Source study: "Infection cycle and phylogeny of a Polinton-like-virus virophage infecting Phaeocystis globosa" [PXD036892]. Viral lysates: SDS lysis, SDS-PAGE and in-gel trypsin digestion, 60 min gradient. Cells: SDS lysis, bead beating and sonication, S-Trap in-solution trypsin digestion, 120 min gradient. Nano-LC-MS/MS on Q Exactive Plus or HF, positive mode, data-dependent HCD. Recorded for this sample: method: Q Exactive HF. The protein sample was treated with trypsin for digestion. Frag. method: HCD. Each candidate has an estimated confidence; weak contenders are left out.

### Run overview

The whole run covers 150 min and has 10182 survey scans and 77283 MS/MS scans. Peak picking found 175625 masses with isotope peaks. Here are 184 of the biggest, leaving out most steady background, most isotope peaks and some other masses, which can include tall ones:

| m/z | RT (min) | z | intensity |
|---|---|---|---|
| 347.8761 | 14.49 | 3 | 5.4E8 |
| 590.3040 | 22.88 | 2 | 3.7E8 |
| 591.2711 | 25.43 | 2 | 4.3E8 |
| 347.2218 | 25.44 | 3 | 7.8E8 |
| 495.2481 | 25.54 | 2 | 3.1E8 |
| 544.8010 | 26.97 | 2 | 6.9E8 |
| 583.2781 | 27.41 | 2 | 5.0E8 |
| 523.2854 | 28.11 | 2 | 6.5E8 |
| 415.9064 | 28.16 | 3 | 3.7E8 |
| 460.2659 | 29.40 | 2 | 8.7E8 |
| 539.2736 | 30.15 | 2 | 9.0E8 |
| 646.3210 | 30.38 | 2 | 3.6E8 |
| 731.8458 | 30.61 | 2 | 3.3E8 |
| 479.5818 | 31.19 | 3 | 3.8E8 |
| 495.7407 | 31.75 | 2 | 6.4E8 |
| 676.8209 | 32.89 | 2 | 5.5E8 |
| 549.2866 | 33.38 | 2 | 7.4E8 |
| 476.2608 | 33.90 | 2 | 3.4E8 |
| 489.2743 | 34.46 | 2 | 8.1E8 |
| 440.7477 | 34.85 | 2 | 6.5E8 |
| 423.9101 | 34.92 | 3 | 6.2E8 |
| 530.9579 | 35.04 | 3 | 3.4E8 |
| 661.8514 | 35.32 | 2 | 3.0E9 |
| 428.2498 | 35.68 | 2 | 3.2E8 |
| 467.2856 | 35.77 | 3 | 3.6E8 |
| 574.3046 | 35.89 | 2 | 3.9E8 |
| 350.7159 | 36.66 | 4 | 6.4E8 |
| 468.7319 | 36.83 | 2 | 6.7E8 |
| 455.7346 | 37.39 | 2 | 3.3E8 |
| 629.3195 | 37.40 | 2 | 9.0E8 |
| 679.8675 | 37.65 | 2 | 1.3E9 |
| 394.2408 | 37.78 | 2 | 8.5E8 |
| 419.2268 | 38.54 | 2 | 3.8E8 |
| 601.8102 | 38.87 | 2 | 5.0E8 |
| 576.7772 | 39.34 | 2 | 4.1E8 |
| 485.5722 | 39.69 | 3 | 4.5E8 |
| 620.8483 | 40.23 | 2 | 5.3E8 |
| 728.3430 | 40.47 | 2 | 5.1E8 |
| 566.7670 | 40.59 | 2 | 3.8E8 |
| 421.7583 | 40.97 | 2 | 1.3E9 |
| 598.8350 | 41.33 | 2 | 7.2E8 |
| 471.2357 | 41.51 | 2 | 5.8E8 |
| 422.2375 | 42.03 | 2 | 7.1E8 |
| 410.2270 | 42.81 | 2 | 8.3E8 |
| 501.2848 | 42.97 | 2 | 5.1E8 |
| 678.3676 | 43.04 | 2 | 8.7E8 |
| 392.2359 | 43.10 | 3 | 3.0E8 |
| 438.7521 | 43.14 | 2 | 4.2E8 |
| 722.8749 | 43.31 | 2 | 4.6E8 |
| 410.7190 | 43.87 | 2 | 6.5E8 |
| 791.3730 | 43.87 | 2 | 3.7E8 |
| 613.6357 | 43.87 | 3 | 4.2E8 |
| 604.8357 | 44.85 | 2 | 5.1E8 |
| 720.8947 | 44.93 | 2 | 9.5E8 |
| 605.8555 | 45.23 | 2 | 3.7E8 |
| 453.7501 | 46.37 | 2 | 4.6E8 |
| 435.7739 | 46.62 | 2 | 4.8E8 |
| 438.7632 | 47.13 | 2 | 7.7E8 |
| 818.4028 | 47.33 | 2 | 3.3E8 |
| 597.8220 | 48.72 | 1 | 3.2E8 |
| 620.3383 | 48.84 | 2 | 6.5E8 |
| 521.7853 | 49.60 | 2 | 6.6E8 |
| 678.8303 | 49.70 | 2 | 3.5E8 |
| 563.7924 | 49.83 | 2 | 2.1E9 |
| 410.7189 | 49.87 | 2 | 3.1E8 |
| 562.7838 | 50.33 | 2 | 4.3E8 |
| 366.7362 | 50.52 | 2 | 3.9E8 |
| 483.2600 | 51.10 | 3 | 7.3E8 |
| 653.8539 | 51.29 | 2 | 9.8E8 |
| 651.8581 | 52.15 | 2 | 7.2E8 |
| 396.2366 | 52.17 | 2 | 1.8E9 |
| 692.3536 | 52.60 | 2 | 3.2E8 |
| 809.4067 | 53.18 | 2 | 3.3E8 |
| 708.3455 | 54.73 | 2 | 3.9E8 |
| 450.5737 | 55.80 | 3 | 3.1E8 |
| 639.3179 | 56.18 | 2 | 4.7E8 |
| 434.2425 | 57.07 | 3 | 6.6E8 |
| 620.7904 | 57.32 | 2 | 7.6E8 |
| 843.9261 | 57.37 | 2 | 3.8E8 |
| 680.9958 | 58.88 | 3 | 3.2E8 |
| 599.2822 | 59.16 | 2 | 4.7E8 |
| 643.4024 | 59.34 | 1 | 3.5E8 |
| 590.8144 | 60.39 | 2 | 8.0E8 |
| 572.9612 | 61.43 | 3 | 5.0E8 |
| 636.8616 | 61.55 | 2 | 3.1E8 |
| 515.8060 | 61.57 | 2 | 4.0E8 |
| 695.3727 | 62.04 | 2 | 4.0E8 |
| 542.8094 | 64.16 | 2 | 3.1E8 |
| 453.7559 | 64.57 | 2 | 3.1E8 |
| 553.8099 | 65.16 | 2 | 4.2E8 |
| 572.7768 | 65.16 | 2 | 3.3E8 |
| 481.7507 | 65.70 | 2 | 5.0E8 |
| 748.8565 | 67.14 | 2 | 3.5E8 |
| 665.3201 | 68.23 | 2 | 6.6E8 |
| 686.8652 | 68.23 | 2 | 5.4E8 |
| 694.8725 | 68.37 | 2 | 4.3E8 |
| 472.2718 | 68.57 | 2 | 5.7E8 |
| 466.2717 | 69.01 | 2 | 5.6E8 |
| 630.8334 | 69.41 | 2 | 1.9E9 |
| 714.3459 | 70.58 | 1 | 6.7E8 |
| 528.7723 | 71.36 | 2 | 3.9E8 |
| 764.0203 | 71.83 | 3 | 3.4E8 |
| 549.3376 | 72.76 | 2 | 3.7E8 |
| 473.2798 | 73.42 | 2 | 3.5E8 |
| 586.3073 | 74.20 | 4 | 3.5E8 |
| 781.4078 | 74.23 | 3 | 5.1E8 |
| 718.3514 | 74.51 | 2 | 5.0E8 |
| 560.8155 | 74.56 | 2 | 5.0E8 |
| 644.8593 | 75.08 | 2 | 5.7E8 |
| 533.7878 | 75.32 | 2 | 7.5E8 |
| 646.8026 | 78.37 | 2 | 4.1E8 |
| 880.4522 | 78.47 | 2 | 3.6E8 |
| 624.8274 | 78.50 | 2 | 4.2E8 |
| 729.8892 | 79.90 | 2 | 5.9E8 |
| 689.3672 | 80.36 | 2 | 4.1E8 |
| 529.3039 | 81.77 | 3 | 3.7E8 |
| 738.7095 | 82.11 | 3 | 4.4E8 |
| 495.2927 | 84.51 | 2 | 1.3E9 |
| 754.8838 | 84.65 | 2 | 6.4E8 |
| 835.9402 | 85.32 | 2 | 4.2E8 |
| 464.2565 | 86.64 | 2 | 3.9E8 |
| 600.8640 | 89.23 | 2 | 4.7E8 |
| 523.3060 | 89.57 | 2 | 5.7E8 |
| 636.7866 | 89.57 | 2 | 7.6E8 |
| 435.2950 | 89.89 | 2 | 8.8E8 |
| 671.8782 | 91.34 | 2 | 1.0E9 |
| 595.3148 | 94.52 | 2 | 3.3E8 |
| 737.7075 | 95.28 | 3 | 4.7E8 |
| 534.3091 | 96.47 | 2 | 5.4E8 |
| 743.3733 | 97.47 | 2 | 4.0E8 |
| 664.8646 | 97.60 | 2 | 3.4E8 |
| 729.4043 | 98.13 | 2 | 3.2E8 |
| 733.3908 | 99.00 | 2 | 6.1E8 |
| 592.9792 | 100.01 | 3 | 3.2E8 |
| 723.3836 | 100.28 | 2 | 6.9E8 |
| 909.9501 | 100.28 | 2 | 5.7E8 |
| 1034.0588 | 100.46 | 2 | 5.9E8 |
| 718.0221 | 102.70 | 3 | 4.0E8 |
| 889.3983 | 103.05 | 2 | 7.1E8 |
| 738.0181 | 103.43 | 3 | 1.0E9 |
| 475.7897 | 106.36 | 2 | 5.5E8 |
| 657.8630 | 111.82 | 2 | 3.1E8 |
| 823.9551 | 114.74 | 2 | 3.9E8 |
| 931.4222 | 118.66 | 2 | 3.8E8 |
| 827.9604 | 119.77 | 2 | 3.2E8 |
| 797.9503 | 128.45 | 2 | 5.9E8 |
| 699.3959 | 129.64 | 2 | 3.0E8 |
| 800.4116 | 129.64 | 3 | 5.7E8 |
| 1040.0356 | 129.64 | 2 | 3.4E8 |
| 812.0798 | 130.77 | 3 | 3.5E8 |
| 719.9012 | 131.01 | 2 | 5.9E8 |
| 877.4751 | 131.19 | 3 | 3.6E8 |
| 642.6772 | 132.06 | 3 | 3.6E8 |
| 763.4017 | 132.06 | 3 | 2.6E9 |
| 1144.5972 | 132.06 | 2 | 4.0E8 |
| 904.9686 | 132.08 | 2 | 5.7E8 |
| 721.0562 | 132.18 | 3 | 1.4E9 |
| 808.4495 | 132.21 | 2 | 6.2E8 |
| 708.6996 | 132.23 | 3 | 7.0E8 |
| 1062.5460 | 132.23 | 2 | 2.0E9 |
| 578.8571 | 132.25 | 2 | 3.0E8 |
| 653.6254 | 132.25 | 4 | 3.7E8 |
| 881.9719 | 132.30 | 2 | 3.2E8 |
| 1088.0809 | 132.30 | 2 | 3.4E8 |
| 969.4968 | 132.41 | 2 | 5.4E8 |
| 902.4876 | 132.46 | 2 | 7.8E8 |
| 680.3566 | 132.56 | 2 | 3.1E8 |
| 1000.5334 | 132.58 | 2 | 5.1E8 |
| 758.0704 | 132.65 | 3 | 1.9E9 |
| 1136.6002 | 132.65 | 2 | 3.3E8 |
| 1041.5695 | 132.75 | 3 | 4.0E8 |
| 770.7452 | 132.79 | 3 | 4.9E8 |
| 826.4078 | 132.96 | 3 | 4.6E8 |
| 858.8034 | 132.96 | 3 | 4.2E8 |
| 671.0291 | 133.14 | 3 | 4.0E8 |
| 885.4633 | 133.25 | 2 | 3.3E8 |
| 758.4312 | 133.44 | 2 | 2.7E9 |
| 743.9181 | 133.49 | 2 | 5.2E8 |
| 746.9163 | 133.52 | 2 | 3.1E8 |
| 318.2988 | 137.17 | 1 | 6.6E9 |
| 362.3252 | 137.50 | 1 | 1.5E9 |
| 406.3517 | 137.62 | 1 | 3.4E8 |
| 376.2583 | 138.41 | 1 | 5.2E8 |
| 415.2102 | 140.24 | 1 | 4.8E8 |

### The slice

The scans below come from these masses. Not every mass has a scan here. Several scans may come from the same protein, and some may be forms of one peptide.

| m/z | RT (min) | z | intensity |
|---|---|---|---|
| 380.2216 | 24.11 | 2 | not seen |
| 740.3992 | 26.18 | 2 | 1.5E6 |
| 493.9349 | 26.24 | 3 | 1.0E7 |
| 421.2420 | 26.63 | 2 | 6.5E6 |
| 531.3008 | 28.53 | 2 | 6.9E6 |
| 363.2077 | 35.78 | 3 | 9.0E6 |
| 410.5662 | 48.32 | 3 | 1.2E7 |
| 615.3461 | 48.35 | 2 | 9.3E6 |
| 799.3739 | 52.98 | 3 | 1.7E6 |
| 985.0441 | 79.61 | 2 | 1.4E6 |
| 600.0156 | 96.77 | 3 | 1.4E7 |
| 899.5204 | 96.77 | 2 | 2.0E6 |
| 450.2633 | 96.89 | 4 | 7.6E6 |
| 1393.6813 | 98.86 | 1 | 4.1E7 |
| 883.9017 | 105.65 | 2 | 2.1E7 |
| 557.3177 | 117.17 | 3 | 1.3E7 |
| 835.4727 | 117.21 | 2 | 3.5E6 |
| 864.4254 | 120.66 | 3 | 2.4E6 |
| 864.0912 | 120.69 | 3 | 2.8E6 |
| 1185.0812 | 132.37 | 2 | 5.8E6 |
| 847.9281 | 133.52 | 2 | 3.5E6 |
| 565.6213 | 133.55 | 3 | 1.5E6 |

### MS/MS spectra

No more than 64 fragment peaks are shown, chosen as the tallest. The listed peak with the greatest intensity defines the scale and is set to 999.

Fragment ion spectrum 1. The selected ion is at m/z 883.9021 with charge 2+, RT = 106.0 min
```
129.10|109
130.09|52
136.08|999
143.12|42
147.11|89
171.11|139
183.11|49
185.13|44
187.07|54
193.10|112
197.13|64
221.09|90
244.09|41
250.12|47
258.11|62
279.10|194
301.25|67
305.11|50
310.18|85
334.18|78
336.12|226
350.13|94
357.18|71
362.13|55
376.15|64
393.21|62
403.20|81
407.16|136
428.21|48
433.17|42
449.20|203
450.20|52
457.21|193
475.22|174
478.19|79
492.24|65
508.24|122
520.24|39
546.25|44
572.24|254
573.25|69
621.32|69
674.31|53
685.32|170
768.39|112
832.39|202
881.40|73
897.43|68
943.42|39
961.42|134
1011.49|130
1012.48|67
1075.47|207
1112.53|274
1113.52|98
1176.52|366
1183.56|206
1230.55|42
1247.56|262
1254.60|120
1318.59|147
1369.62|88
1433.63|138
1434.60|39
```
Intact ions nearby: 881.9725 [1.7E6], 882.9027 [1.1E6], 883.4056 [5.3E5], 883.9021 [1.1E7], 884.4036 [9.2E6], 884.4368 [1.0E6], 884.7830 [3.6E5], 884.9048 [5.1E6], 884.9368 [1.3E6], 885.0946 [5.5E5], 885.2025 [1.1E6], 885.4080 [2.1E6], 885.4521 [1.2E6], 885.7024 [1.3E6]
Interpreted peaks: 147.11 [y1+ +K], 310.18 [y2+ +Y], 457.21 [y3+ +M(ox)], 572.24 [y4+ +D], 685.32 [y5+ +L], 832.39 [y6+ +F], 961.42 [y7+ +E], 1075.47 [y8+ +N], 1176.52 [y9+ +T], 1247.56 [y10+ +A], 1318.59 [y11+ +A], 1433.63 [y12+ +D], 171.11 [b2+ +LG], 334.18 [b3+ +Y], 449.20 [b4+ +D], 520.24 [b5+ +A], 129.10 [y1-H2O+], 130.09 [y1-NH3+], 393.21 [y3-CH4SO+], 508.24 [y4-CH4SO+], 621.32 [y5-CH4SO+], 768.39 [y6-CH4SO+], 897.43 [y7-CH4SO+], 943.42 [y7-H2O+], 1112.53 [y9-CH4SO+], 1183.56 [y10-CH4SO+], 1230.55 [y10-NH3+], 1254.60 [y11-CH4SO+], 1369.62 [y12-CH4SO+], 674.31 [b7-H2O+], 143.12 [a2+], 492.24 [a5+], 187.07 [int. DA], 193.10 [int. GY-CO], 221.09 [int. GY], 244.09 [int. NE], 258.11 [int. DAA], 279.10 [int. YD], 336.12 [int. GYD], 350.13 [int. YDA], 407.16 [int. GYDA], 136.08 [imm Y]
Top hit: LGYDAATNEFLDM(ox)YK
Reliability: toss-up
Next best: IGYDAATNEFLDM(ox)YK - toss-up
Mass alone cannot separate the I and L versions.

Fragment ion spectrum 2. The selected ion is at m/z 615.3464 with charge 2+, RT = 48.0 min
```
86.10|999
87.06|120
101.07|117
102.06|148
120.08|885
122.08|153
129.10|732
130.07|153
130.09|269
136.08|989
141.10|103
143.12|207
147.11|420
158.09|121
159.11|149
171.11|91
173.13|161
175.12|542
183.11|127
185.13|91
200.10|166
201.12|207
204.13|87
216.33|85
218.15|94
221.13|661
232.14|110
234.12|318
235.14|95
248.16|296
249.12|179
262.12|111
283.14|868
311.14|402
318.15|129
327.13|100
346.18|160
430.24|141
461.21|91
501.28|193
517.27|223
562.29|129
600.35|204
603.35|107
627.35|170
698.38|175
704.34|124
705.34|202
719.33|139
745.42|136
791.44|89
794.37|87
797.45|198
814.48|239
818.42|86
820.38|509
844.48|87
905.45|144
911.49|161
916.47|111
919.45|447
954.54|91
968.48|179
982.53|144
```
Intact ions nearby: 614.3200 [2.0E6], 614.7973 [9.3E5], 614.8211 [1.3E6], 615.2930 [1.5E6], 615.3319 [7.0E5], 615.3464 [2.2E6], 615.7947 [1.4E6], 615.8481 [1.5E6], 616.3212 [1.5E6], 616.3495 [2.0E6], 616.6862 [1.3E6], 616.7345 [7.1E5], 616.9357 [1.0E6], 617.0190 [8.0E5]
Interpreted peaks: 147.11 [y1+ +K], 248.16 [y2+ +T], 603.35 [y6+], 627.35 [b5+], 698.38 [b6+ +A], 797.45 [b7+ +V], 911.49 [b8+ +N], 982.53 [b9+ +A], 129.10 [y1-H2O+], 130.09 [y1-NH3+], 954.54 [a9+], 86.10 [imm L/I], 87.06 [imm N], 102.06 [imm E]
Top hit: LRLEDAVNATK
Reliability: near certain

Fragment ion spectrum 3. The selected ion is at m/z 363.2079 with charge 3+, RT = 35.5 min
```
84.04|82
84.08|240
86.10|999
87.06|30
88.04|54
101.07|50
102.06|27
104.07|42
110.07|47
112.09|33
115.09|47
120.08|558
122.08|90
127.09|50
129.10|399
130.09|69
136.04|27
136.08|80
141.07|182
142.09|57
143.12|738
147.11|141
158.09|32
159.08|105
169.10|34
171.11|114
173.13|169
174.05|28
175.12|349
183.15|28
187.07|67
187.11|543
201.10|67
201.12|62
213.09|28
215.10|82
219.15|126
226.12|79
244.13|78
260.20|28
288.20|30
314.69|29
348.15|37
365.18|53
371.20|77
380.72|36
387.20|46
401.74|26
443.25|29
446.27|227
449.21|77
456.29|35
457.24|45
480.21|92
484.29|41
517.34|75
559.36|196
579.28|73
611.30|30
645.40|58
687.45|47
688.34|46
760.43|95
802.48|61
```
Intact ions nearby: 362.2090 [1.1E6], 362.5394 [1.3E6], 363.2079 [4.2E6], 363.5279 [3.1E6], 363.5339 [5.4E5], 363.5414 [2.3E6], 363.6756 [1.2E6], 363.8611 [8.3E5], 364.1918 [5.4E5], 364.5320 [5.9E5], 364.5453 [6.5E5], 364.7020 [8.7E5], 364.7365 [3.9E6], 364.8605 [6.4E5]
Interpreted peaks: 175.12 [y1+ +R], 517.34 [y4+ +TLK], 645.40 [y5+ +Q], 760.43 [y6+ +D], 380.72 [y6++], 215.10 [b2+ +DV], 158.09 [y1-NH3+], 314.69 [y5-NH3++], 88.04 [a1+], 187.11 [a2+], 84.04 [imm Q-NH3], 84.08 [imm K-NH3], 86.10 [imm L/I], 101.07 [imm Q], 112.09 [imm R-NH3]
Top hit: DVIDQTLKR
Reliability: near certain

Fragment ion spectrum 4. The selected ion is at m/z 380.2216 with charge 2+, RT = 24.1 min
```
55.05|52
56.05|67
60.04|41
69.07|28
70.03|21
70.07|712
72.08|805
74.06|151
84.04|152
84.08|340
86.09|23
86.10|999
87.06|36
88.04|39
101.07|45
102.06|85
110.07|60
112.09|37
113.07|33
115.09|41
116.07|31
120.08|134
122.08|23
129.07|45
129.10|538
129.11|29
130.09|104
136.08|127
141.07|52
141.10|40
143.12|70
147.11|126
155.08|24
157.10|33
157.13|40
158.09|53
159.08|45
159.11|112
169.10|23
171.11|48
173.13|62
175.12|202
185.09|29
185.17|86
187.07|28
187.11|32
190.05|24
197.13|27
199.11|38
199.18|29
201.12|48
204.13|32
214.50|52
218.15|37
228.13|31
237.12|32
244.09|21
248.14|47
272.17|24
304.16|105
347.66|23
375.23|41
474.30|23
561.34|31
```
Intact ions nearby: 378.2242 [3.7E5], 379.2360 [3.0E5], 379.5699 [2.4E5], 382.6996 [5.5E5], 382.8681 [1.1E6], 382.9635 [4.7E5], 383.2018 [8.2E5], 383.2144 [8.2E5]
Interpreted peaks: -
Top hit: no confident match

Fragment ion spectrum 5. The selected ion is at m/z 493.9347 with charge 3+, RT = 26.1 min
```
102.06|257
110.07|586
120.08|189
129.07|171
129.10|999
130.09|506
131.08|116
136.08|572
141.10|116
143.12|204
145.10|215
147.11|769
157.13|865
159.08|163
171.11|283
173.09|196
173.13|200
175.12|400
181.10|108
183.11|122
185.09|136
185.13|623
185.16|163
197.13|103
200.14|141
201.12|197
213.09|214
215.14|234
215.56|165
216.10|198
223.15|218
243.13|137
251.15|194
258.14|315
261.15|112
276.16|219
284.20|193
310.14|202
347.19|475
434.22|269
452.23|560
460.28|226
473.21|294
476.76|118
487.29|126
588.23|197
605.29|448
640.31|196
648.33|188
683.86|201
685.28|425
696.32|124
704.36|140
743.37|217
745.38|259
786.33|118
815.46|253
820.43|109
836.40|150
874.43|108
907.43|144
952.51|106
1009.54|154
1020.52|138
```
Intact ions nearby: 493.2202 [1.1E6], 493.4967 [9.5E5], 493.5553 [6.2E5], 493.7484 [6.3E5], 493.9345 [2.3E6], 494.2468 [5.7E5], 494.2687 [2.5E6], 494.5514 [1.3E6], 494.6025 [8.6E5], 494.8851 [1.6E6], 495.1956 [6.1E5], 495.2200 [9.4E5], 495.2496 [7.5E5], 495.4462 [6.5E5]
Interpreted peaks: 147.11 [y1+ +K], 276.16 [y2+ +E], 347.19 [y3+ +A], 460.28 [y4+ +I], 815.46 [y8+], 952.51 [y9+ +H], 476.76 [y9++], 1009.54 [y10+ +G], 648.33 [y13++ +TNA], 683.86 [y14++ +A], 185.13 [b2+ +IA], 836.40 [b9+], 907.43 [b10+ +A], 1020.52 [b11+ +I], 129.10 [y1-H2O+], 130.09 [y1-NH3+], 258.14 [y2-H2O+], 157.13 [a2+], 102.06 [imm E], 110.07 [imm H]
Top hit: IATNAGHNGAIIAEK
Reliability: near certain

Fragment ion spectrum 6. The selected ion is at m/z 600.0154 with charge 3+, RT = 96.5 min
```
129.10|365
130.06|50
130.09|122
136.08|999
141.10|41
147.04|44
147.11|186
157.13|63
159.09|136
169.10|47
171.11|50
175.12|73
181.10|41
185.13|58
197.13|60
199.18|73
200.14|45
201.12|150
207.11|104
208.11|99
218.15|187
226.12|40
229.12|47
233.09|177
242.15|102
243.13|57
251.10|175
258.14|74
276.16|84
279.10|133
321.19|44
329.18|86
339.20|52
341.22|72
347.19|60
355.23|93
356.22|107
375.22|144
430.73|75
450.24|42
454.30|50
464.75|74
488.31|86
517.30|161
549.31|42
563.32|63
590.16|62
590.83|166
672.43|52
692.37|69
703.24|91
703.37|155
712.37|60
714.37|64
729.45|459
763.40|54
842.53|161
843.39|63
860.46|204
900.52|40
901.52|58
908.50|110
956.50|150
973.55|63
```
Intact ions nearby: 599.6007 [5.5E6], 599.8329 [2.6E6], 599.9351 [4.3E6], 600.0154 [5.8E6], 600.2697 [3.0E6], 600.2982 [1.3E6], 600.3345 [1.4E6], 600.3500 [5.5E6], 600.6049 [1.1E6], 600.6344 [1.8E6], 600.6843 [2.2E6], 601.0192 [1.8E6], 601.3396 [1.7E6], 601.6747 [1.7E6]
Interpreted peaks: 147.11 [y1+ +K], 276.16 [y2+ +E], 375.22 [y3+ +V], 488.31 [y4+ +I], 672.43 [y6+ +AL], 729.45 [y7+ +G], 842.53 [y8+ +L], 356.22 [b3+ +KNL], 714.37 [b6+ +KDD], 956.50 [b8+ +EL], 129.10 [y1-H2O+], 130.09 [y1-NH3+], 258.14 [y2-H2O+], 226.12 [b2-NH3+], 339.20 [b3-NH3+], 242.15 [int. LGA], 355.23 [int. LLGA]
Top hit: KNLKDDELLGALIVEK
Reliability: near certain

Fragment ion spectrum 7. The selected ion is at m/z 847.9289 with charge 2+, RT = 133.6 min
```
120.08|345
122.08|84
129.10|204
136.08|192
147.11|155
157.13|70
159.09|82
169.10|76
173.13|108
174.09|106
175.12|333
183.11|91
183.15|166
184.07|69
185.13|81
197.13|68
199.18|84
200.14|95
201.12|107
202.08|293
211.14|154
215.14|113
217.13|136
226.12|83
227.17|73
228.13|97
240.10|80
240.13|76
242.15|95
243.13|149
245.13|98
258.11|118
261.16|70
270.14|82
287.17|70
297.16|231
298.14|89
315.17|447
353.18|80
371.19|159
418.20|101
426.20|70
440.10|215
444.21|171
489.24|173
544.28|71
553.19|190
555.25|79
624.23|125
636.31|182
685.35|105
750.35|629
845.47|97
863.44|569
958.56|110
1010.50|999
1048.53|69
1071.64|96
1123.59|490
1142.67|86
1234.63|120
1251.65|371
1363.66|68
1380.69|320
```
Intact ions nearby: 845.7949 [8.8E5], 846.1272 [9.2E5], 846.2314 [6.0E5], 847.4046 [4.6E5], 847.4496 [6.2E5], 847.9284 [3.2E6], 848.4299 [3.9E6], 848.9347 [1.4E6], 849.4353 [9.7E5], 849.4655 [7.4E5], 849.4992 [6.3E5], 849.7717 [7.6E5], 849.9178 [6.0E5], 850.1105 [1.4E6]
Interpreted peaks: 175.12 [y1+ +R], 418.20 [y3+ +NE], 489.24 [y4+ +A], 636.31 [y5+ +F], 750.35 [y6+ +N], 863.44 [y7+ +I], 1010.50 [y8+ +F], 1123.59 [y9+ +L], 1251.65 [y10+ +Q], 1380.69 [y11+ +E], 202.08 [b2+ +NS], 315.17 [b3+ +L], 444.21 [b4+ +E], 685.35 [b6+ +QL], 1234.63 [y10-NH3+], 1363.66 [y11-NH3+], 184.07 [b2-H2O+], 297.16 [b3-H2O+], 298.14 [b3-NH3+], 426.20 [b4-H2O+], 174.09 [a2+], 287.17 [a3+], 173.13 [int. SL-CO], 183.11 [int. SL-H2O], 200.14 [int. IN-CO], 201.12 [int. SL], 215.14 [int. LE-CO], 228.13 [int. IN], 240.10 [int. EQ-H2O], 242.15 [int. QL], 243.13 [int. LE], 258.11 [int. EQ], 261.16 [int. LF], 353.18 [int. LEQ-H2O], 371.19 [int. LEQ], 120.08 [imm F]
Top hit: NSLEQLFINFANER
Reliability: near certain

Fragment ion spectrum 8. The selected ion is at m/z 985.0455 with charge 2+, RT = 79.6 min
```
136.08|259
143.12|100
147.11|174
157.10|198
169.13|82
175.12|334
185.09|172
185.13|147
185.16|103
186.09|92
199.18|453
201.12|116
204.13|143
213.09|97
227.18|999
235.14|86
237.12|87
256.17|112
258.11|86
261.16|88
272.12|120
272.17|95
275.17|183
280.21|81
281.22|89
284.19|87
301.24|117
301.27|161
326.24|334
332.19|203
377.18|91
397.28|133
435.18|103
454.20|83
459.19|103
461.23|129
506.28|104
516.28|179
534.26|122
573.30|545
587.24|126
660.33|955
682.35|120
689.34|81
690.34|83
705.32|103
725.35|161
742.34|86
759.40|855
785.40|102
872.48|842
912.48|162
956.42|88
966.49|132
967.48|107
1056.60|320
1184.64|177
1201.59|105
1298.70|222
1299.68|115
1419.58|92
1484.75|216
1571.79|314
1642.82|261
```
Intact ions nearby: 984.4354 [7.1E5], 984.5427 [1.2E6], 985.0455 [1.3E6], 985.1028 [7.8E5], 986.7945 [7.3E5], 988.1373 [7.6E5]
Interpreted peaks: 147.11 [y1+ +K], 204.13 [y2+ +G], 275.17 [y3+ +A], 332.19 [y4+ +G], 516.28 [y6+ +PS], 573.30 [y7+ +G], 660.33 [y8+ +S], 759.40 [y9+ +V], 872.48 [y10+ +I], 1056.60 [y12+ +AI], 1298.70 [y14+ +NQ], 1484.75 [y16+ +GE], 1571.79 [y17+ +S], 1642.82 [y18+ +A], 227.18 [b2+ +LL], 326.24 [b3+ +V], 397.28 [b4+ +A], 912.48 [b9+], 966.49 [b10-NH3+], 199.18 [a2+], 157.10 [int. PS-CO], 185.09 [int. PS], 185.13 [int. AI], 186.09 [int. GAG]
Top hit: LLVASGENQAIIVSGPSGAGK via the M+1 peak
Reliability: near certain

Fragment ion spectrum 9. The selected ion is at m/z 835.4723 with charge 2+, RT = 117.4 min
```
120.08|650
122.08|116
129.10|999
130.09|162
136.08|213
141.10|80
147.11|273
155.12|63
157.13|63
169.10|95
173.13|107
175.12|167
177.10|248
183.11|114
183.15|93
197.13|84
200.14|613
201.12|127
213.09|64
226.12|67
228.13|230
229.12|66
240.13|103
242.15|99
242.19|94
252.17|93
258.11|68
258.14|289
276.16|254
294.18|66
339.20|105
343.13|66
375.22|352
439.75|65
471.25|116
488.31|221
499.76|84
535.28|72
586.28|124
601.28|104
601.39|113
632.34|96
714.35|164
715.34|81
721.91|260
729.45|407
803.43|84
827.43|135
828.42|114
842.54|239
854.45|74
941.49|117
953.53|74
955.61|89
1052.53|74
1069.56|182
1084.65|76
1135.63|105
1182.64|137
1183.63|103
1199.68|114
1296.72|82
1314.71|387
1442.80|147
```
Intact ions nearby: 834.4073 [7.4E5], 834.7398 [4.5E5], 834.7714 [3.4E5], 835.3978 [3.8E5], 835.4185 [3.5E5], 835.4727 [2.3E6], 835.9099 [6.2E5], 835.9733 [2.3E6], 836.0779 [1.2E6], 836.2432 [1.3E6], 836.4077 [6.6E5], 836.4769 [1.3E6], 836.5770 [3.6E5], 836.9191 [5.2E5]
Against scan 6, this peptide measures about 128.09 Da lighter. Shared peaks include that scan's y1+, y2+, y3+, y4+, y7+ and y8+. Moved by the same mass: that scan's b3+ to 228.13 (b2+ here), b6+ to 586.28 (b5+ here), b8+ to 828.42 (b7+ here).
Interpreted peaks: 147.11 [y1+ +K], 276.16 [y2+ +E], 375.22 [y3+ +V], 488.31 [y4+ +I], 601.39 [y5+ +L], 729.45 [y7+ +GA], 842.54 [y8+ +L], 955.61 [y9+ +L], 1084.65 [y10+ +E], 1199.68 [y11+ +D], 1314.71 [y12+ +D], 1442.80 [y13+ +K], 721.91 [y13++], 228.13 [b2+ +NL], 471.25 [b4+ +KD], 586.28 [b5+ +D], 828.42 [b7+ +EL], 941.49 [b8+ +L], 499.76 [b9++ +G], 1069.56 [b10+ +A], 535.28 [b10++], 1182.64 [b11+ +L], 129.10 [y1-H2O+], 130.09 [y1-NH3+], 258.14 [y2-H2O+], 1296.72 [y12-H2O+], 339.20 [b3-NH3+], 1052.53 [b10-NH3+], 200.14 [a2+], 201.12 [int. VE-CO], 229.12 [int. VE], 242.15 [int. LGA], 242.19 [int. LK]
Top hit: NLKDDELLGALIVEK
Reliability: near certain

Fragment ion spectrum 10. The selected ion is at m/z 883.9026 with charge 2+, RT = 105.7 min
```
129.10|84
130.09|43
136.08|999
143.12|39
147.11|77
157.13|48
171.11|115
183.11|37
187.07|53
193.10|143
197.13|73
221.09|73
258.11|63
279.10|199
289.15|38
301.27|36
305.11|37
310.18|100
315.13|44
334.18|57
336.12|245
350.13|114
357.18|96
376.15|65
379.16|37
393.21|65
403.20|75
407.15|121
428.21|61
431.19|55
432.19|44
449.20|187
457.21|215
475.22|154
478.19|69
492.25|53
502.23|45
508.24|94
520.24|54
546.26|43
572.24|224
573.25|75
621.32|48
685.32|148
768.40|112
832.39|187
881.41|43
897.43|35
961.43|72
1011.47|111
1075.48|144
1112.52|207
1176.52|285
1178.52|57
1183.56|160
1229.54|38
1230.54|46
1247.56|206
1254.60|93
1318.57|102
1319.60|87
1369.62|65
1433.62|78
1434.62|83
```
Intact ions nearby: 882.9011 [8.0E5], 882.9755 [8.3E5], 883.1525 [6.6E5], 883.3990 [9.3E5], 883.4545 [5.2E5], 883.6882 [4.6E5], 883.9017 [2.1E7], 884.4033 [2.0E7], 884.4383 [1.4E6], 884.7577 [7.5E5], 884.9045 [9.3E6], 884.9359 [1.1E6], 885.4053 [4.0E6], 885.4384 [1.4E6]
Interpreted peaks: 147.11 [y1+ +K], 310.18 [y2+ +Y], 457.21 [y3+ +M(ox)], 572.24 [y4+ +D], 685.32 [y5+ +L], 832.39 [y6+ +F], 961.43 [y7+ +E], 1075.48 [y8+ +N], 1176.52 [y9+ +T], 1247.56 [y10+ +A], 1433.62 [y12+ +DA], 171.11 [b2+ +LG], 334.18 [b3+ +Y], 449.20 [b4+ +D], 520.24 [b5+ +A], 129.10 [y1-H2O+], 130.09 [y1-NH3+], 393.21 [y3-CH4SO+], 508.24 [y4-CH4SO+], 621.32 [y5-CH4SO+], 768.40 [y6-CH4SO+], 897.43 [y7-CH4SO+], 1011.47 [y8-CH4SO+], 1112.52 [y9-CH4SO+], 1183.56 [y10-CH4SO+], 1229.54 [y10-H2O+], 1230.54 [y10-NH3+], 1254.60 [y11-CH4SO+], 1369.62 [y12-CH4SO+], 431.19 [b4-H2O+], 502.23 [b5-H2O+], 1178.52 [b11-NH3+], 143.12 [a2+], 492.25 [a5+], 187.07 [int. DA], 193.10 [int. GY-CO], 221.09 [int. GY], 258.11 [int. DAA], 279.10 [int. YD], 336.12 [int. GYD], 350.13 [int. YDA], 376.15 [int. LDM(ox)], 407.15 [int. GYDA], 136.08 [imm Y], 1434.62 [y12+ isotope]
Top hit: LGYDAATNEFLDM(ox)YK
Reliability: toss-up
Next best: IGYDAATNEFLDM(ox)YK - toss-up
Mass alone cannot separate the I and L versions.

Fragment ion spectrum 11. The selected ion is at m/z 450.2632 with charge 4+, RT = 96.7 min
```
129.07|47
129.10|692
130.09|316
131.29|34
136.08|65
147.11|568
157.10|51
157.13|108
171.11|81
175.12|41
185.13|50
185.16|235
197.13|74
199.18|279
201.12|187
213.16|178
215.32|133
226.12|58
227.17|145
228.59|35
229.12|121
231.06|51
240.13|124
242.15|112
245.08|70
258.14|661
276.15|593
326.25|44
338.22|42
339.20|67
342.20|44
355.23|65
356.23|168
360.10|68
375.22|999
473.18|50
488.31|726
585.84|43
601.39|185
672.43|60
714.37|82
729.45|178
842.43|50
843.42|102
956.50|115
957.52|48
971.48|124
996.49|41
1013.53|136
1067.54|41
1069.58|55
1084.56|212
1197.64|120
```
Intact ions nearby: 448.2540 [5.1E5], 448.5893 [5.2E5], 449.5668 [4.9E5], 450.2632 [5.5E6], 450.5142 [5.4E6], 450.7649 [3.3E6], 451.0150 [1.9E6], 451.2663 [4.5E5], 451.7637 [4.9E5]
The same neutral mass as scan 6, at another charge and at about the same time. Shared peaks include scan 6's b6+, b8+, y1+, y2+, y3+, y4+, y6+ and y7+.
Interpreted peaks: 147.11 [y1+ +K], 276.15 [y2+ +E], 375.22 [y3+ +V], 488.31 [y4+ +I], 601.39 [y5+ +L], 672.43 [y6+ +A], 729.45 [y7+ +G], 356.23 [b3+ +KNL], 714.37 [b6+ +KDD], 843.42 [b7+ +E], 956.50 [b8+ +L], 1069.58 [b9+ +L], 1197.64 [b11+ +GA], 129.10 [y1-H2O+], 130.09 [y1-NH3+], 258.14 [y2-H2O+], 226.12 [b2-NH3+], 338.22 [b3-H2O+], 339.20 [b3-NH3+], 129.07 [int. GA], 157.13 [int. AL-CO], 171.11 [int. LG], 185.13 [int. AL], 185.16 [int. IV-CO], 199.18 [int. LL-CO], 201.12 [int. VE-CO], 213.16 [int. IV], 227.17 [int. LL], 229.12 [int. VE], 231.06 [int. DD], 242.15 [int. LGA], 245.08 [int. DE], 326.25 [int. LIV], 355.23 [int. LLGA], 360.10 [int. DDE]
Top hit: KNLKDDELLGALIVEK
Reliability: near certain

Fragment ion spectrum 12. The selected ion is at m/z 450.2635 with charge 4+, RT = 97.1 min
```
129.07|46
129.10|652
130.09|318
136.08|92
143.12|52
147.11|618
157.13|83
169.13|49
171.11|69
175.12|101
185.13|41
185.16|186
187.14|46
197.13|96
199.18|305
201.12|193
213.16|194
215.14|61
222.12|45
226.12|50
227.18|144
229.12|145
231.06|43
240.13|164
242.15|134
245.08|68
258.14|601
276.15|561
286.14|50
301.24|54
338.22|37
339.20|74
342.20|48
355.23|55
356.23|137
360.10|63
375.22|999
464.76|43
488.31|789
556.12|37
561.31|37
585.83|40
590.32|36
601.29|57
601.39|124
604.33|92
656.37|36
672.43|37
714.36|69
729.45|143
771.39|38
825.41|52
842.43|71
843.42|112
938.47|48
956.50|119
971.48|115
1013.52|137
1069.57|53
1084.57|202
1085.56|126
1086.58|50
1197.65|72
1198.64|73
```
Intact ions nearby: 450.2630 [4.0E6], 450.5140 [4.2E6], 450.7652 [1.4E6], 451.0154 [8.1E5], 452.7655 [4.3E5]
The same neutral mass as scan 6, at another charge. Recurring here: that scan's b3+, b8+, y1+, y2+, y3+, y4+, y6+ and y7+.
Interpreted peaks: 147.11 [y1+ +K], 276.15 [y2+ +E], 375.22 [y3+ +V], 488.31 [y4+ +I], 601.39 [y5+ +L], 672.43 [y6+ +A], 729.45 [y7+ +G], 356.23 [b3+ +KNL], 843.42 [b7+], 956.50 [b8+ +L], 1197.65 [b11+ +LGA], 129.10 [y1-H2O+], 130.09 [y1-NH3+], 258.14 [y2-H2O+], 226.12 [b2-NH3+], 338.22 [b3-H2O+], 339.20 [b3-NH3+], 825.41 [b7-H2O+], 590.32 [b11-H2O++], 129.07 [int. GA], 143.12 [int. LG-CO], 157.13 [int. AL-CO], 171.11 [int. LG], 185.13 [int. AL], 185.16 [int. IV-CO], 199.18 [int. LL-CO], 201.12 [int. VE-CO], 213.16 [int. IV], 227.18 [int. LL], 229.12 [int. VE], 231.06 [int. DD], 242.15 [int. LGA], 245.08 [int. DE], 342.20 [int. IVE], 355.23 [int. LLGA], 360.10 [int. DDE], 1198.64 [b11+ isotope]
Top hit: KNLKDDELLGALIVEK
Reliability: near certain

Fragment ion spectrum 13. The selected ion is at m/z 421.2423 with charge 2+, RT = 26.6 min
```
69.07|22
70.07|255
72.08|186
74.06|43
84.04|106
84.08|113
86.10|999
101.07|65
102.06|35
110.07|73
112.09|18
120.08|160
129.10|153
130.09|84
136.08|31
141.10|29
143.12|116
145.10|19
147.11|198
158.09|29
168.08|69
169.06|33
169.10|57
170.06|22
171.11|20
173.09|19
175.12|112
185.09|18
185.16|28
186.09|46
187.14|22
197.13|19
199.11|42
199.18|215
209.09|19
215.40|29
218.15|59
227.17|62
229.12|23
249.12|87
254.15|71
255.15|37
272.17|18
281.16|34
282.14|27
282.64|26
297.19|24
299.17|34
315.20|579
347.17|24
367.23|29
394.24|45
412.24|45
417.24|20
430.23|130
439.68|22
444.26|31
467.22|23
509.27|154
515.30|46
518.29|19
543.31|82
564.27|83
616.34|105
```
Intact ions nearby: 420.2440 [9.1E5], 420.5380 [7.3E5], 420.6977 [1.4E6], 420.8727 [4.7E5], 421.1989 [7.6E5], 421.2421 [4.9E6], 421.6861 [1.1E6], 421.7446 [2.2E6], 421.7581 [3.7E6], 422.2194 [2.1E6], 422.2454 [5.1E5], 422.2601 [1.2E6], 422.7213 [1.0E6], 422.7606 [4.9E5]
Interpreted peaks: 147.11 [y1+ +K], 218.15 [y2+ +A], 315.20 [y3+ +P], 430.23 [y4+ +D], 543.31 [y5+ +I], 186.09 [b2+ +QG], 299.17 [b3+ +I], 129.10 [y1-H2O+], 130.09 [y1-NH3+], 297.19 [y3-H2O+], 168.08 [b2-H2O+], 169.06 [b2-NH3+], 281.16 [b3-H2O+], 282.14 [b3-NH3+], 394.24 [b4-H2O+], 509.27 [b5-H2O+], 101.07 [a1+], 158.09 [a2+], 412.24 [p-H2O++], 141.10 [int. PA-CO], 143.12 [int. GI-CO], 169.10 [int. PA], 171.11 [int. GI], 199.18 [int. II-CO], 227.17 [int. II], 229.12 [int. ID], 70.07 [imm P], 84.04 [imm Q-NH3], 84.08 [imm K-NH3], 86.10 [imm L/I]
Top hit: QGIIDPAK
Reliability: near certain

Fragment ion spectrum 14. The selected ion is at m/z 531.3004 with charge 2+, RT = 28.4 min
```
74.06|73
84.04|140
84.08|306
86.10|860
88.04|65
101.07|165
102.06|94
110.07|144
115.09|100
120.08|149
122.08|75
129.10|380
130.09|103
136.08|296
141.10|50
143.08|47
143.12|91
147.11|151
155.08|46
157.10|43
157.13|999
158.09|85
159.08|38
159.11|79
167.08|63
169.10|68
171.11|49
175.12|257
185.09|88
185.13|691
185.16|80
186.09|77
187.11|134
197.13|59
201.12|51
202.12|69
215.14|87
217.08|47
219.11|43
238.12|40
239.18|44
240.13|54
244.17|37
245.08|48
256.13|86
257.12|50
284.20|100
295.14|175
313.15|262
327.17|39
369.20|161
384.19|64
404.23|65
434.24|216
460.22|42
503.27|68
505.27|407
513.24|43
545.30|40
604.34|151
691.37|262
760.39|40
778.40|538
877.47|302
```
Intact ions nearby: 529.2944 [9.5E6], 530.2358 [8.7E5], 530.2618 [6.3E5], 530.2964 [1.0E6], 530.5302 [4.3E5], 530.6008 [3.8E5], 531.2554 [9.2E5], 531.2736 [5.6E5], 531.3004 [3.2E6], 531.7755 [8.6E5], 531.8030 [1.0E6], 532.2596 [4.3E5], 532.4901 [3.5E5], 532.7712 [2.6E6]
Interpreted peaks: 175.12 [y1+ +R], 434.24 [y4+ +GTT], 505.27 [y5+ +A], 604.34 [y6+ +V], 691.37 [y7+ +S], 778.40 [y8+ +S], 877.47 [y9+ +V], 185.13 [b2+ +AI], 284.20 [b3+ +V], 158.09 [y1-NH3+], 760.39 [y8-H2O+], 157.13 [a2+], 143.12 [int. VA-CO], 159.08 [int. GT], 159.11 [int. VS-CO], 169.10 [int. VS-H2O], 171.11 [int. VA], 187.11 [int. VS], 74.06 [imm T], 86.10 [imm L/I]
Top hit: AIVSSVAGTTR
Reliability: near certain

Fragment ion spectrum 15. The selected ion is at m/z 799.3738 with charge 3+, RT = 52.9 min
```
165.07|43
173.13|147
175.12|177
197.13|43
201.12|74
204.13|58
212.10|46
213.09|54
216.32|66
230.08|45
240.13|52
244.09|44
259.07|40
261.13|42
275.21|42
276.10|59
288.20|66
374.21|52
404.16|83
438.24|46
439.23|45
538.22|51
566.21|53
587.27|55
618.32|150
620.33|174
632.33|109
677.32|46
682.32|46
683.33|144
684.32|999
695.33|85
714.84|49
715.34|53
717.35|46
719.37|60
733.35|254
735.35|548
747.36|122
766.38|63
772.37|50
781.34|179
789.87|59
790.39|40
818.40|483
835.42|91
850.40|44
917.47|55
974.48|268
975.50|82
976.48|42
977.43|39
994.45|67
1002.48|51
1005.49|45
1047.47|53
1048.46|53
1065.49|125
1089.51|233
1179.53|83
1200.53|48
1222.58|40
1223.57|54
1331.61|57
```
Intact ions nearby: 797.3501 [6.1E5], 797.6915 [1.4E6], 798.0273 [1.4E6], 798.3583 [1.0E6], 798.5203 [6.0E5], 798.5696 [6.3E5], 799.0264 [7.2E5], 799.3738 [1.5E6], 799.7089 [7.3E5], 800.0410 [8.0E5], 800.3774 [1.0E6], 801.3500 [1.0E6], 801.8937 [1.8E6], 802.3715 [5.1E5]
Interpreted peaks: -
Top hit: unidentified

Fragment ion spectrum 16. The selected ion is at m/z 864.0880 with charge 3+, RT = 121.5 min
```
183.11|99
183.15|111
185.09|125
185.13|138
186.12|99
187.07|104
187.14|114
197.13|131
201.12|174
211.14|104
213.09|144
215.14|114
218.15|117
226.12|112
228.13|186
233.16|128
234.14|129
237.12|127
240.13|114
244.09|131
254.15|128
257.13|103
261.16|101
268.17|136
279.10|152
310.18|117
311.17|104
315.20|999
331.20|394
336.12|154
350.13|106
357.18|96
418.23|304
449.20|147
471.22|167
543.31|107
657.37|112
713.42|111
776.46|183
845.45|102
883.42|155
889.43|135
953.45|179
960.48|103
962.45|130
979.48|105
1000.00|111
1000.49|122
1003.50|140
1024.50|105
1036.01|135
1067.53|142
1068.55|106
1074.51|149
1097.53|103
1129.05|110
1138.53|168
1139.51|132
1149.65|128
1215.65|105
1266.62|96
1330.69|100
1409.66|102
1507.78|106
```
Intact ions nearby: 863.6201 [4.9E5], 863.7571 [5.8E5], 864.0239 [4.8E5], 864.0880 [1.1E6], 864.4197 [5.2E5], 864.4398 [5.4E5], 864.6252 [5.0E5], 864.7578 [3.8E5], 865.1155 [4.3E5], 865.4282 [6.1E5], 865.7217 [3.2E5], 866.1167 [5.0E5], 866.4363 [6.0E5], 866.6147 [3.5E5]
Relative to scan 13, the neutral mass is about 1748.77 Da heavier. Recurring here: that scan's y2+, y3+ and y5+.
Interpreted peaks: 218.15 [y2+ +AK], 315.20 [y3+ +P], 543.31 [y5+ +ID], 713.42 [y7+ +GI], 1507.78 [y13+], 1000.49 [y17++], 1036.01 [y18++ +A], 1129.05 [y20++ +DA], 449.20 [b4+], 1138.53 [b20++], 201.12 [y2-NH3+], 1330.69 [y12-CH4SO+], 336.12 [int. GYD], 350.13 [int. YDA]
Top hit: LGYDAATN(deam)EFLDM(ox)YKQGIIDPAK
Reliability: likely

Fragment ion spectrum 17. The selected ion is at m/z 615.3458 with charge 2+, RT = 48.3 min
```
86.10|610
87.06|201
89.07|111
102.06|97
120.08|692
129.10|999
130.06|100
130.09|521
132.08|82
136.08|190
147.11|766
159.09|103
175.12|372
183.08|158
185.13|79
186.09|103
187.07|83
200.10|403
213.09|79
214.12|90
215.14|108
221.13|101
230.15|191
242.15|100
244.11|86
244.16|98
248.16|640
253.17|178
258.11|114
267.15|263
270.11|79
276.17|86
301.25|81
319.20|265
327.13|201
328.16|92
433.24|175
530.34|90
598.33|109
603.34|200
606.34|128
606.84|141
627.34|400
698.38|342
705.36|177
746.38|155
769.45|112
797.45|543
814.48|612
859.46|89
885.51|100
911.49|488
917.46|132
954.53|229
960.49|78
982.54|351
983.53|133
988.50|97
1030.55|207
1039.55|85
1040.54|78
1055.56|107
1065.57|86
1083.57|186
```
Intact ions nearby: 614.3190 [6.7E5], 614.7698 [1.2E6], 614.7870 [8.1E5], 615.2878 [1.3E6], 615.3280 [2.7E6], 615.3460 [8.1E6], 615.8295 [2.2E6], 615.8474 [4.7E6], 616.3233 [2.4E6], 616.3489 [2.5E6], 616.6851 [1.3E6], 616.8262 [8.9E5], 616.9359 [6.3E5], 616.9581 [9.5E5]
Same precursor as scan 2 and at about the same time. Shared peaks include that scan's b5+, b6+, b7+, b8+, b9+, y1+, y2+ and y6+.
Interpreted peaks: 147.11 [y1+ +K], 248.16 [y2+ +T], 319.20 [y3+ +A], 433.24 [y4+ +N], 603.34 [y6+ +AV], 960.49 [y9+ +LED], 627.34 [b5+], 698.38 [b6+ +A], 797.45 [b7+ +V], 911.49 [b8+ +N], 982.54 [b9+ +A], 1083.57 [b10+ +T], 129.10 [y1-H2O+], 130.09 [y1-NH3+], 230.15 [y2-H2O+], 253.17 [b2-NH3+], 1065.57 [b10-H2O+], 769.45 [a7+], 954.53 [a9+], 606.34 [p-H2O++], 606.84 [p-NH3++], 186.09 [int. NA], 187.07 [int. DA], 214.12 [int. VN], 86.10 [imm L/I], 87.06 [imm N], 102.06 [imm E]
Top hit: LRLEDAVNATK
Reliability: near certain

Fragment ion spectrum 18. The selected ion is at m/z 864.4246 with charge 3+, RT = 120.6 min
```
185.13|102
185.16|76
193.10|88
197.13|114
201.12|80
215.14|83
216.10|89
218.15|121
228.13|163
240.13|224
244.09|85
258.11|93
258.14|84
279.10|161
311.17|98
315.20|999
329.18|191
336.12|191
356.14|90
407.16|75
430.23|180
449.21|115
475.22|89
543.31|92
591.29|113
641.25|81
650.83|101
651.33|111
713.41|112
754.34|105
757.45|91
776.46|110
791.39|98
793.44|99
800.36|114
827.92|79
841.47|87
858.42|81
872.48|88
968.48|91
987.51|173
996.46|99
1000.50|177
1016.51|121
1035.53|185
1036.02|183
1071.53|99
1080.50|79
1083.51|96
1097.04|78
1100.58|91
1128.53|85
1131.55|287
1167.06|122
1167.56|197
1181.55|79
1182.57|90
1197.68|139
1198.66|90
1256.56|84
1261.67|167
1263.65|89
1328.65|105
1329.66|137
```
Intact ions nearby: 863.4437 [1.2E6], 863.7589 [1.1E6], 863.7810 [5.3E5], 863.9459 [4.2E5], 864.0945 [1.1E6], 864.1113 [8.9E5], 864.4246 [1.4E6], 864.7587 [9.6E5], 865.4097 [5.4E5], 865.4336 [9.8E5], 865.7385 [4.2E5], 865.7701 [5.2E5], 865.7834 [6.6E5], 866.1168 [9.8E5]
Interpreted peaks: 218.15 [y2+ +AK], 315.20 [y3+ +P], 430.23 [y4+ +D], 543.31 [y5+ +I], 713.41 [y7+ +GI], 841.47 [y8+ +Q], 827.92 [y14++], 1035.53 [y18++], 1128.53 [y20++ +DA], 449.21 [b4+], 591.29 [b6+ +AA], 1080.50 [b19++], 201.12 [y2-NH3+], 1261.67 [y11-H2O+], 1071.53 [b19-H2O++], 258.11 [int. DAA], 336.12 [int. GYD], 407.16 [int. GYDA]
Top hit: LGYDAATNEFLDM(ox)YKQGIIDPAK via the M+2 peak
Reliability: very likely
Next best: LGYDAATN(deam)EFLDM(ox)YKQGIIDPAK via the M+1 peak - long shot
The extra dalton could be deamidation or an isotope peak.

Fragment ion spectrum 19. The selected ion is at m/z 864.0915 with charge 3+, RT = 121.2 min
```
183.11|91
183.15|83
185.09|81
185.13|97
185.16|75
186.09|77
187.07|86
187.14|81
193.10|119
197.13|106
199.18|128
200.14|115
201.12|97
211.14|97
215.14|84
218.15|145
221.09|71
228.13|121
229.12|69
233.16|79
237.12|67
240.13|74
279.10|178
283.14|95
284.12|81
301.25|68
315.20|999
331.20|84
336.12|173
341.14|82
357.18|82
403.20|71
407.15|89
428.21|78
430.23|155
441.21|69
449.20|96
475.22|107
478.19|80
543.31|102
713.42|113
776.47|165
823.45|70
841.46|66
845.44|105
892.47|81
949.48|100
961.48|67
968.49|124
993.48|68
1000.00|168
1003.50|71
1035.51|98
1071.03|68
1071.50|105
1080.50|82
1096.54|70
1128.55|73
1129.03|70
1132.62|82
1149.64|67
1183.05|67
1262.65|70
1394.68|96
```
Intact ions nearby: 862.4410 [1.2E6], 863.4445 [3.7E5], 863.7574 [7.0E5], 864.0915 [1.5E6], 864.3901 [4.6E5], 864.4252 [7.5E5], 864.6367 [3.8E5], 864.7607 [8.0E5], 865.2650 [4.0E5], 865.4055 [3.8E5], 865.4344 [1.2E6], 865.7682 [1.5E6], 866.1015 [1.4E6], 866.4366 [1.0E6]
Interpreted peaks: 218.15 [y2+ +AK], 315.20 [y3+ +P], 430.23 [y4+ +D], 543.31 [y5+ +I], 713.42 [y7+ +GI], 841.46 [y8+ +Q], 1132.62 [y10+ +YK], 1394.68 [y12+ +DM(ox)], 949.48 [y16++], 1000.00 [y17++ +T], 1035.51 [y18++ +A], 1071.03 [y19++ +A], 1128.55 [y20++ +D], 449.20 [b4+], 1080.50 [b19++], 200.14 [y2-H2O+], 201.12 [y2-NH3+], 1262.65 [y11-NH3+], 1096.54 [y20-CH4SO++], 1071.50 [b19-H2O++], 1129.03 [b20-H2O++], 186.09 [int. QG], 187.07 [int. DA], 193.10 [int. GY-CO], 221.09 [int. GY], 229.12 [int. LD], 279.10 [int. YD], 284.12 [int. DPA], 336.12 [int. GYD], 407.15 [int. GYDA]
Top hit: LGYDAATNEFLDM(ox)YKQGIIDPAK via the M+1 peak
Reliability: near certain

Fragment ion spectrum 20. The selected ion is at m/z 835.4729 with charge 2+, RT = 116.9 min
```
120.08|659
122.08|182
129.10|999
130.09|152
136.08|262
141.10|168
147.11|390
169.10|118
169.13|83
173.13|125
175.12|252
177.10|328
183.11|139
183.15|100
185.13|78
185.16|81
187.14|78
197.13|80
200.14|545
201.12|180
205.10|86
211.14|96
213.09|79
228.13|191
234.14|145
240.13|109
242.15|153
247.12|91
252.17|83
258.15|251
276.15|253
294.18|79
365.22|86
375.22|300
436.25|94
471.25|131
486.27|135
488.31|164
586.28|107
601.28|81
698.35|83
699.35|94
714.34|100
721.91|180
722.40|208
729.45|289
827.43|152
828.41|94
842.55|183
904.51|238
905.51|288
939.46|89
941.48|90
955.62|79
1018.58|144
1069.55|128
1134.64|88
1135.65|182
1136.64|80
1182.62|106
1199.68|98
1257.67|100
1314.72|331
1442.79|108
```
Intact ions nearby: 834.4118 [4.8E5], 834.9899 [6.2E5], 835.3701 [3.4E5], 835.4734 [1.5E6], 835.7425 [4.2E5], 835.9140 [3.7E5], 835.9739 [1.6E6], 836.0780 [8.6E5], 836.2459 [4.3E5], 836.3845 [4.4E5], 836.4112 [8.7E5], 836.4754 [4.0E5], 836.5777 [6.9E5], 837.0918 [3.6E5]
Same precursor as scan 9 and at about the same time. Recurring here: that scan's y4+, y7+, y8+, y9+, y11+, y12+, y13+ and y13++.
Interpreted peaks: 147.11 [y1+ +K], 276.15 [y2+ +E], 375.22 [y3+ +V], 488.31 [y4+ +I], 729.45 [y7+ +GAL], 842.55 [y8+ +L], 955.62 [y9+ +L], 1199.68 [y11+ +DE], 1314.72 [y12+ +D], 1442.79 [y13+ +K], 721.91 [y13++], 228.13 [b2+ +NL], 471.25 [b4+ +KD], 586.28 [b5+ +D], 828.41 [b7+ +EL], 941.48 [b8+ +L], 1069.55 [b10+ +GA], 1182.62 [b11+ +L], 129.10 [y1-H2O+], 130.09 [y1-NH3+], 258.15 [y2-H2O+], 200.14 [a2+], 242.15 [int. LGA], 722.40 [y13++ isotope]
Top hit: NLKDDELLGALIVEK
Reliability: near certain

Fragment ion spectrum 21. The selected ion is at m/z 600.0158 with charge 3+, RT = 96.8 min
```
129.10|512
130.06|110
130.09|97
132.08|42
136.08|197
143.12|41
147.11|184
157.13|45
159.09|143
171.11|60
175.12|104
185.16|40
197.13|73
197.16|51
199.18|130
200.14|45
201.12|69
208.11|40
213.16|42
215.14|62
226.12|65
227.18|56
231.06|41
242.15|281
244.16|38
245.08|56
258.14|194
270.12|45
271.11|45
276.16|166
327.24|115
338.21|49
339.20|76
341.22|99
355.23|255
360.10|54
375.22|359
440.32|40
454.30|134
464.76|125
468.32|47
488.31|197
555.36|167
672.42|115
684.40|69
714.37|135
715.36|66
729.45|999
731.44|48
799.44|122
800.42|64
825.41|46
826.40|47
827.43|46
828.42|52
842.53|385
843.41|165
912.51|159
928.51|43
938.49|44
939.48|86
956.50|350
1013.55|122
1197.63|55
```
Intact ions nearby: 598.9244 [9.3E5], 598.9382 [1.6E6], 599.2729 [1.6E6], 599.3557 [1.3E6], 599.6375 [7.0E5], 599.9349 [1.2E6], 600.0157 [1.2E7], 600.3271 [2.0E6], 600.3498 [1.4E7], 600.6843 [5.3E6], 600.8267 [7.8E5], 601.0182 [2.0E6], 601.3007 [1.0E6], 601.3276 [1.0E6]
The same neutral mass as scan 12, in a different charge state and at about the same time. Recurring here: that scan's b8+, b11+, y1+, y2+, y3+, y4+, y6+ and y7+.
Interpreted peaks: 147.11 [y1+ +K], 276.16 [y2+ +E], 375.22 [y3+ +V], 488.31 [y4+ +I], 672.42 [y6+ +AL], 729.45 [y7+ +G], 842.53 [y8+ +L], 714.37 [b6+], 843.41 [b7+ +E], 956.50 [b8+ +L], 1197.63 [b11+ +LGA], 129.10 [y1-H2O+], 130.09 [y1-NH3+], 258.14 [y2-H2O+], 226.12 [b2-NH3+], 338.21 [b3-H2O+], 339.20 [b3-NH3+], 825.41 [b7-H2O+], 826.40 [b7-NH3+], 938.49 [b8-H2O+], 939.48 [b8-NH3+], 143.12 [int. LG-CO], 171.11 [int. LG], 185.16 [int. IV-CO], 199.18 [int. LL-CO], 213.16 [int. IV], 227.18 [int. LL], 231.06 [int. DD], 242.15 [int. LGA], 245.08 [int. DE], 355.23 [int. LLGA], 360.10 [int. DDE]
Top hit: KNLKDDELLGALIVEK
Reliability: near certain

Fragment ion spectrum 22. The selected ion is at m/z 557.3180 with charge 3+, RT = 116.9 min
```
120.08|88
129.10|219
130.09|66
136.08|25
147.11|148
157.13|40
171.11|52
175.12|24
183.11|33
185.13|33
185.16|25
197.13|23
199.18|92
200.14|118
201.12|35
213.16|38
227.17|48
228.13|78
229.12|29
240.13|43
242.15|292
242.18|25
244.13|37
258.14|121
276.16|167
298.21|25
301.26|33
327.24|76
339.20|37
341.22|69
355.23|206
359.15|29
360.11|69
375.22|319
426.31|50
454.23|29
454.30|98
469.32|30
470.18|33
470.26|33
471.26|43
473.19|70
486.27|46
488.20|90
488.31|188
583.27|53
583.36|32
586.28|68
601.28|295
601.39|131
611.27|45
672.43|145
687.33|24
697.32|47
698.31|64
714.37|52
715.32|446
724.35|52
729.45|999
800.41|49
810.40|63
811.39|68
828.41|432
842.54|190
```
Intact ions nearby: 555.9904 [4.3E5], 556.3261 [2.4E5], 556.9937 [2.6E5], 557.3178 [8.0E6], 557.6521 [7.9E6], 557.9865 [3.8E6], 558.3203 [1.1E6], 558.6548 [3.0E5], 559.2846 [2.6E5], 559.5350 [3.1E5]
The same neutral mass as scan 20, in a different charge state and at about the same time. The peaks in common include scan 20's b5+, b7+, y1+, y2+, y3+, y4+, y7+ and y8+.
Interpreted peaks: 147.11 [y1+ +K], 276.16 [y2+ +E], 375.22 [y3+ +V], 488.31 [y4+ +I], 601.39 [y5+ +L], 672.43 [y6+ +A], 729.45 [y7+ +G], 842.54 [y8+ +L], 228.13 [b2+ +NL], 471.26 [b4+ +KD], 586.28 [b5+ +D], 715.32 [b6+ +E], 828.41 [b7+ +L], 129.10 [y1-H2O+], 130.09 [y1-NH3+], 258.14 [y2-H2O+], 339.20 [b3-NH3+], 697.32 [b6-H2O+], 810.40 [b7-H2O+], 811.39 [b7-NH3+], 200.14 [a2+], 687.33 [a6+], 800.41 [a7+], 157.13 [int. AL-CO], 171.11 [int. LG], 185.13 [int. AL], 185.16 [int. IV-CO], 199.18 [int. LL-CO], 201.12 [int. VE-CO], 213.16 [int. IV], 227.17 [int. LL], 229.12 [int. VE], 242.15 [int. LGA], 244.13 [int. KD], 298.21 [int. ALI], 355.23 [int. LLGA], 359.15 [int. KDD], 360.11 [int. DDE], 473.19 [int. DDEL], 488.20 [int. KDDE]
Top hit: NLKDDELLGALIVEK
Reliability: near certain

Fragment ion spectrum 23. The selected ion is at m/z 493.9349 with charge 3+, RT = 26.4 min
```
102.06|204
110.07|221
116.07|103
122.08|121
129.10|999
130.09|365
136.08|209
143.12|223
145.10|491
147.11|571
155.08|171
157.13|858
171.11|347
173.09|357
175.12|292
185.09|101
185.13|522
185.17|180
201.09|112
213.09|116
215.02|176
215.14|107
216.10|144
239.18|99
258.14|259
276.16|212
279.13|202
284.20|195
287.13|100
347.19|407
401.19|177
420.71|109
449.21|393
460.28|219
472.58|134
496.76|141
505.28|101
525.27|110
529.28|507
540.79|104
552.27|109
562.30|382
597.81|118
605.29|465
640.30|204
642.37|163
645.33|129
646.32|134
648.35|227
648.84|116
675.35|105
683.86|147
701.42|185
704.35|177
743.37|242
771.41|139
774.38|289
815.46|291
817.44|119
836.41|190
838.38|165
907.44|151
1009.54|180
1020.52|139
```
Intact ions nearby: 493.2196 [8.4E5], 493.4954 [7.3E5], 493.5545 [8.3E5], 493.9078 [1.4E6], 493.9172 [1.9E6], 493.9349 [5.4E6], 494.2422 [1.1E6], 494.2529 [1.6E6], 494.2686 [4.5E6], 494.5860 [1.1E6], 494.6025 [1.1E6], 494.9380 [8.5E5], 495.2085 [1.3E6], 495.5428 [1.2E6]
The same precursor as scan 5 and at about the same time. The peaks in common include scan 5's b11+, y1+, y2+, y3+, y4+, y8+, y10+ and y14++.
Interpreted peaks: 147.11 [y1+ +K], 276.16 [y2+ +E], 347.19 [y3+ +A], 460.28 [y4+ +I], 701.42 [y7+ +GAI], 815.46 [y8+ +N], 1009.54 [y10+ +GH], 505.28 [y10++], 540.79 [y11++ +A], 597.81 [y12++ +N], 683.86 [y14++ +AT], 185.13 [b2+ +IA], 836.41 [b9+], 907.44 [b10+ +A], 1020.52 [b11+ +I], 129.10 [y1-H2O+], 130.09 [y1-NH3+], 258.14 [y2-H2O+], 496.76 [y10-NH3++], 157.13 [a2+], 287.13 [int. ATN], 102.06 [imm E], 110.07 [imm H]
Top hit: IATNAGHNGAIIAEK
Reliability: near certain

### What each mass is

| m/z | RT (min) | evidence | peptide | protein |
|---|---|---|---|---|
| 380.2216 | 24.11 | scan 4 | no label | - |
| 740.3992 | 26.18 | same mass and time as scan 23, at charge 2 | IATNAGHNGAIIAEK | groEL |
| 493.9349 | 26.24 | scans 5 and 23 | IATNAGHNGAIIAEK | groEL |
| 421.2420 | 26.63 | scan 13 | QGIIDPAK | groEL |
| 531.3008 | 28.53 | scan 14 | AIVSSVAGTTR | GTPase Der (A0A7S0ER96) |
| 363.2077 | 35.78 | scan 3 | DVIDQTLKR | GTPase Der (A0A7S0ER96) |
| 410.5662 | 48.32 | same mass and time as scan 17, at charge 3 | LRLEDAVNATK | groEL |
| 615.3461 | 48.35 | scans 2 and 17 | LRLEDAVNATK | groEL |
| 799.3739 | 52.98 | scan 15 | no label | - |
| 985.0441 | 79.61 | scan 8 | LLVASGENQAIIVSGPSGAGK via the M+1 peak | Myosin motor domain-containing protein (A0A7S0EI85) |
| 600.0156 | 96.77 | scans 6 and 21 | KNLKDDELLGALIVEK | groEL |
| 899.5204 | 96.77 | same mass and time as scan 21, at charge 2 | KNLKDDELLGALIVEK | groEL |
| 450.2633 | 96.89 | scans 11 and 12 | KNLKDDELLGALIVEK | groEL |
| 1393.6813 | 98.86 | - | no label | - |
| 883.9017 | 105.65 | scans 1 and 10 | LGYDAATNEFLDM(ox)YK (I or L uncertain) | groEL |
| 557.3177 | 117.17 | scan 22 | NLKDDELLGALIVEK | groEL |
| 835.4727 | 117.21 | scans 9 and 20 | NLKDDELLGALIVEK | groEL |
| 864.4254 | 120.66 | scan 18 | LGYDAATNEFLDM(ox)YKQGIIDPAK via the M+2 peak | groEL |
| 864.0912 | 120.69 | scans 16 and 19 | LGYDAATNEFLDM(ox)YKQGIIDPAK via the M+1 peak | groEL |
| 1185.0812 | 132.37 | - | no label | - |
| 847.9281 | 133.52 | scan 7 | NSLEQLFINFANER | Myosin motor domain-containing protein (A0A7S0EI85) |
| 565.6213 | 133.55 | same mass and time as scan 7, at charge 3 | NSLEQLFINFANER | Myosin motor domain-containing protein (A0A7S0EI85) |

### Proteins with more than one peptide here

- Scans 1, 2, 5, 6, 9, 10, 11, 12, 13, 17, 18, 19, 20, 21, 22 and 23: 7 peptides of Chaperonin GroEL, chloroplastic (groEL, R9ZTP7, Phaeocystis globosa). These scans cover residues 394-404, 432-447, 456-470 and 478-500 of its 533 residues. Scan 16 may belong here too.
- Scans 3 and 14: 2 peptides of GTPase Der (PANT1444_LOCUS11736, A0A7S0ER96, Phaeocystis antarctica). These scans cover residues 228-247 of its 474 residues.
- Scans 7 and 8: 2 peptides of Myosin motor domain-containing protein (PANT1444_LOCUS8442, A0A7S0EI85, Phaeocystis antarctica). These scans cover residues 146-166 and 455-468 of its 1510 residues.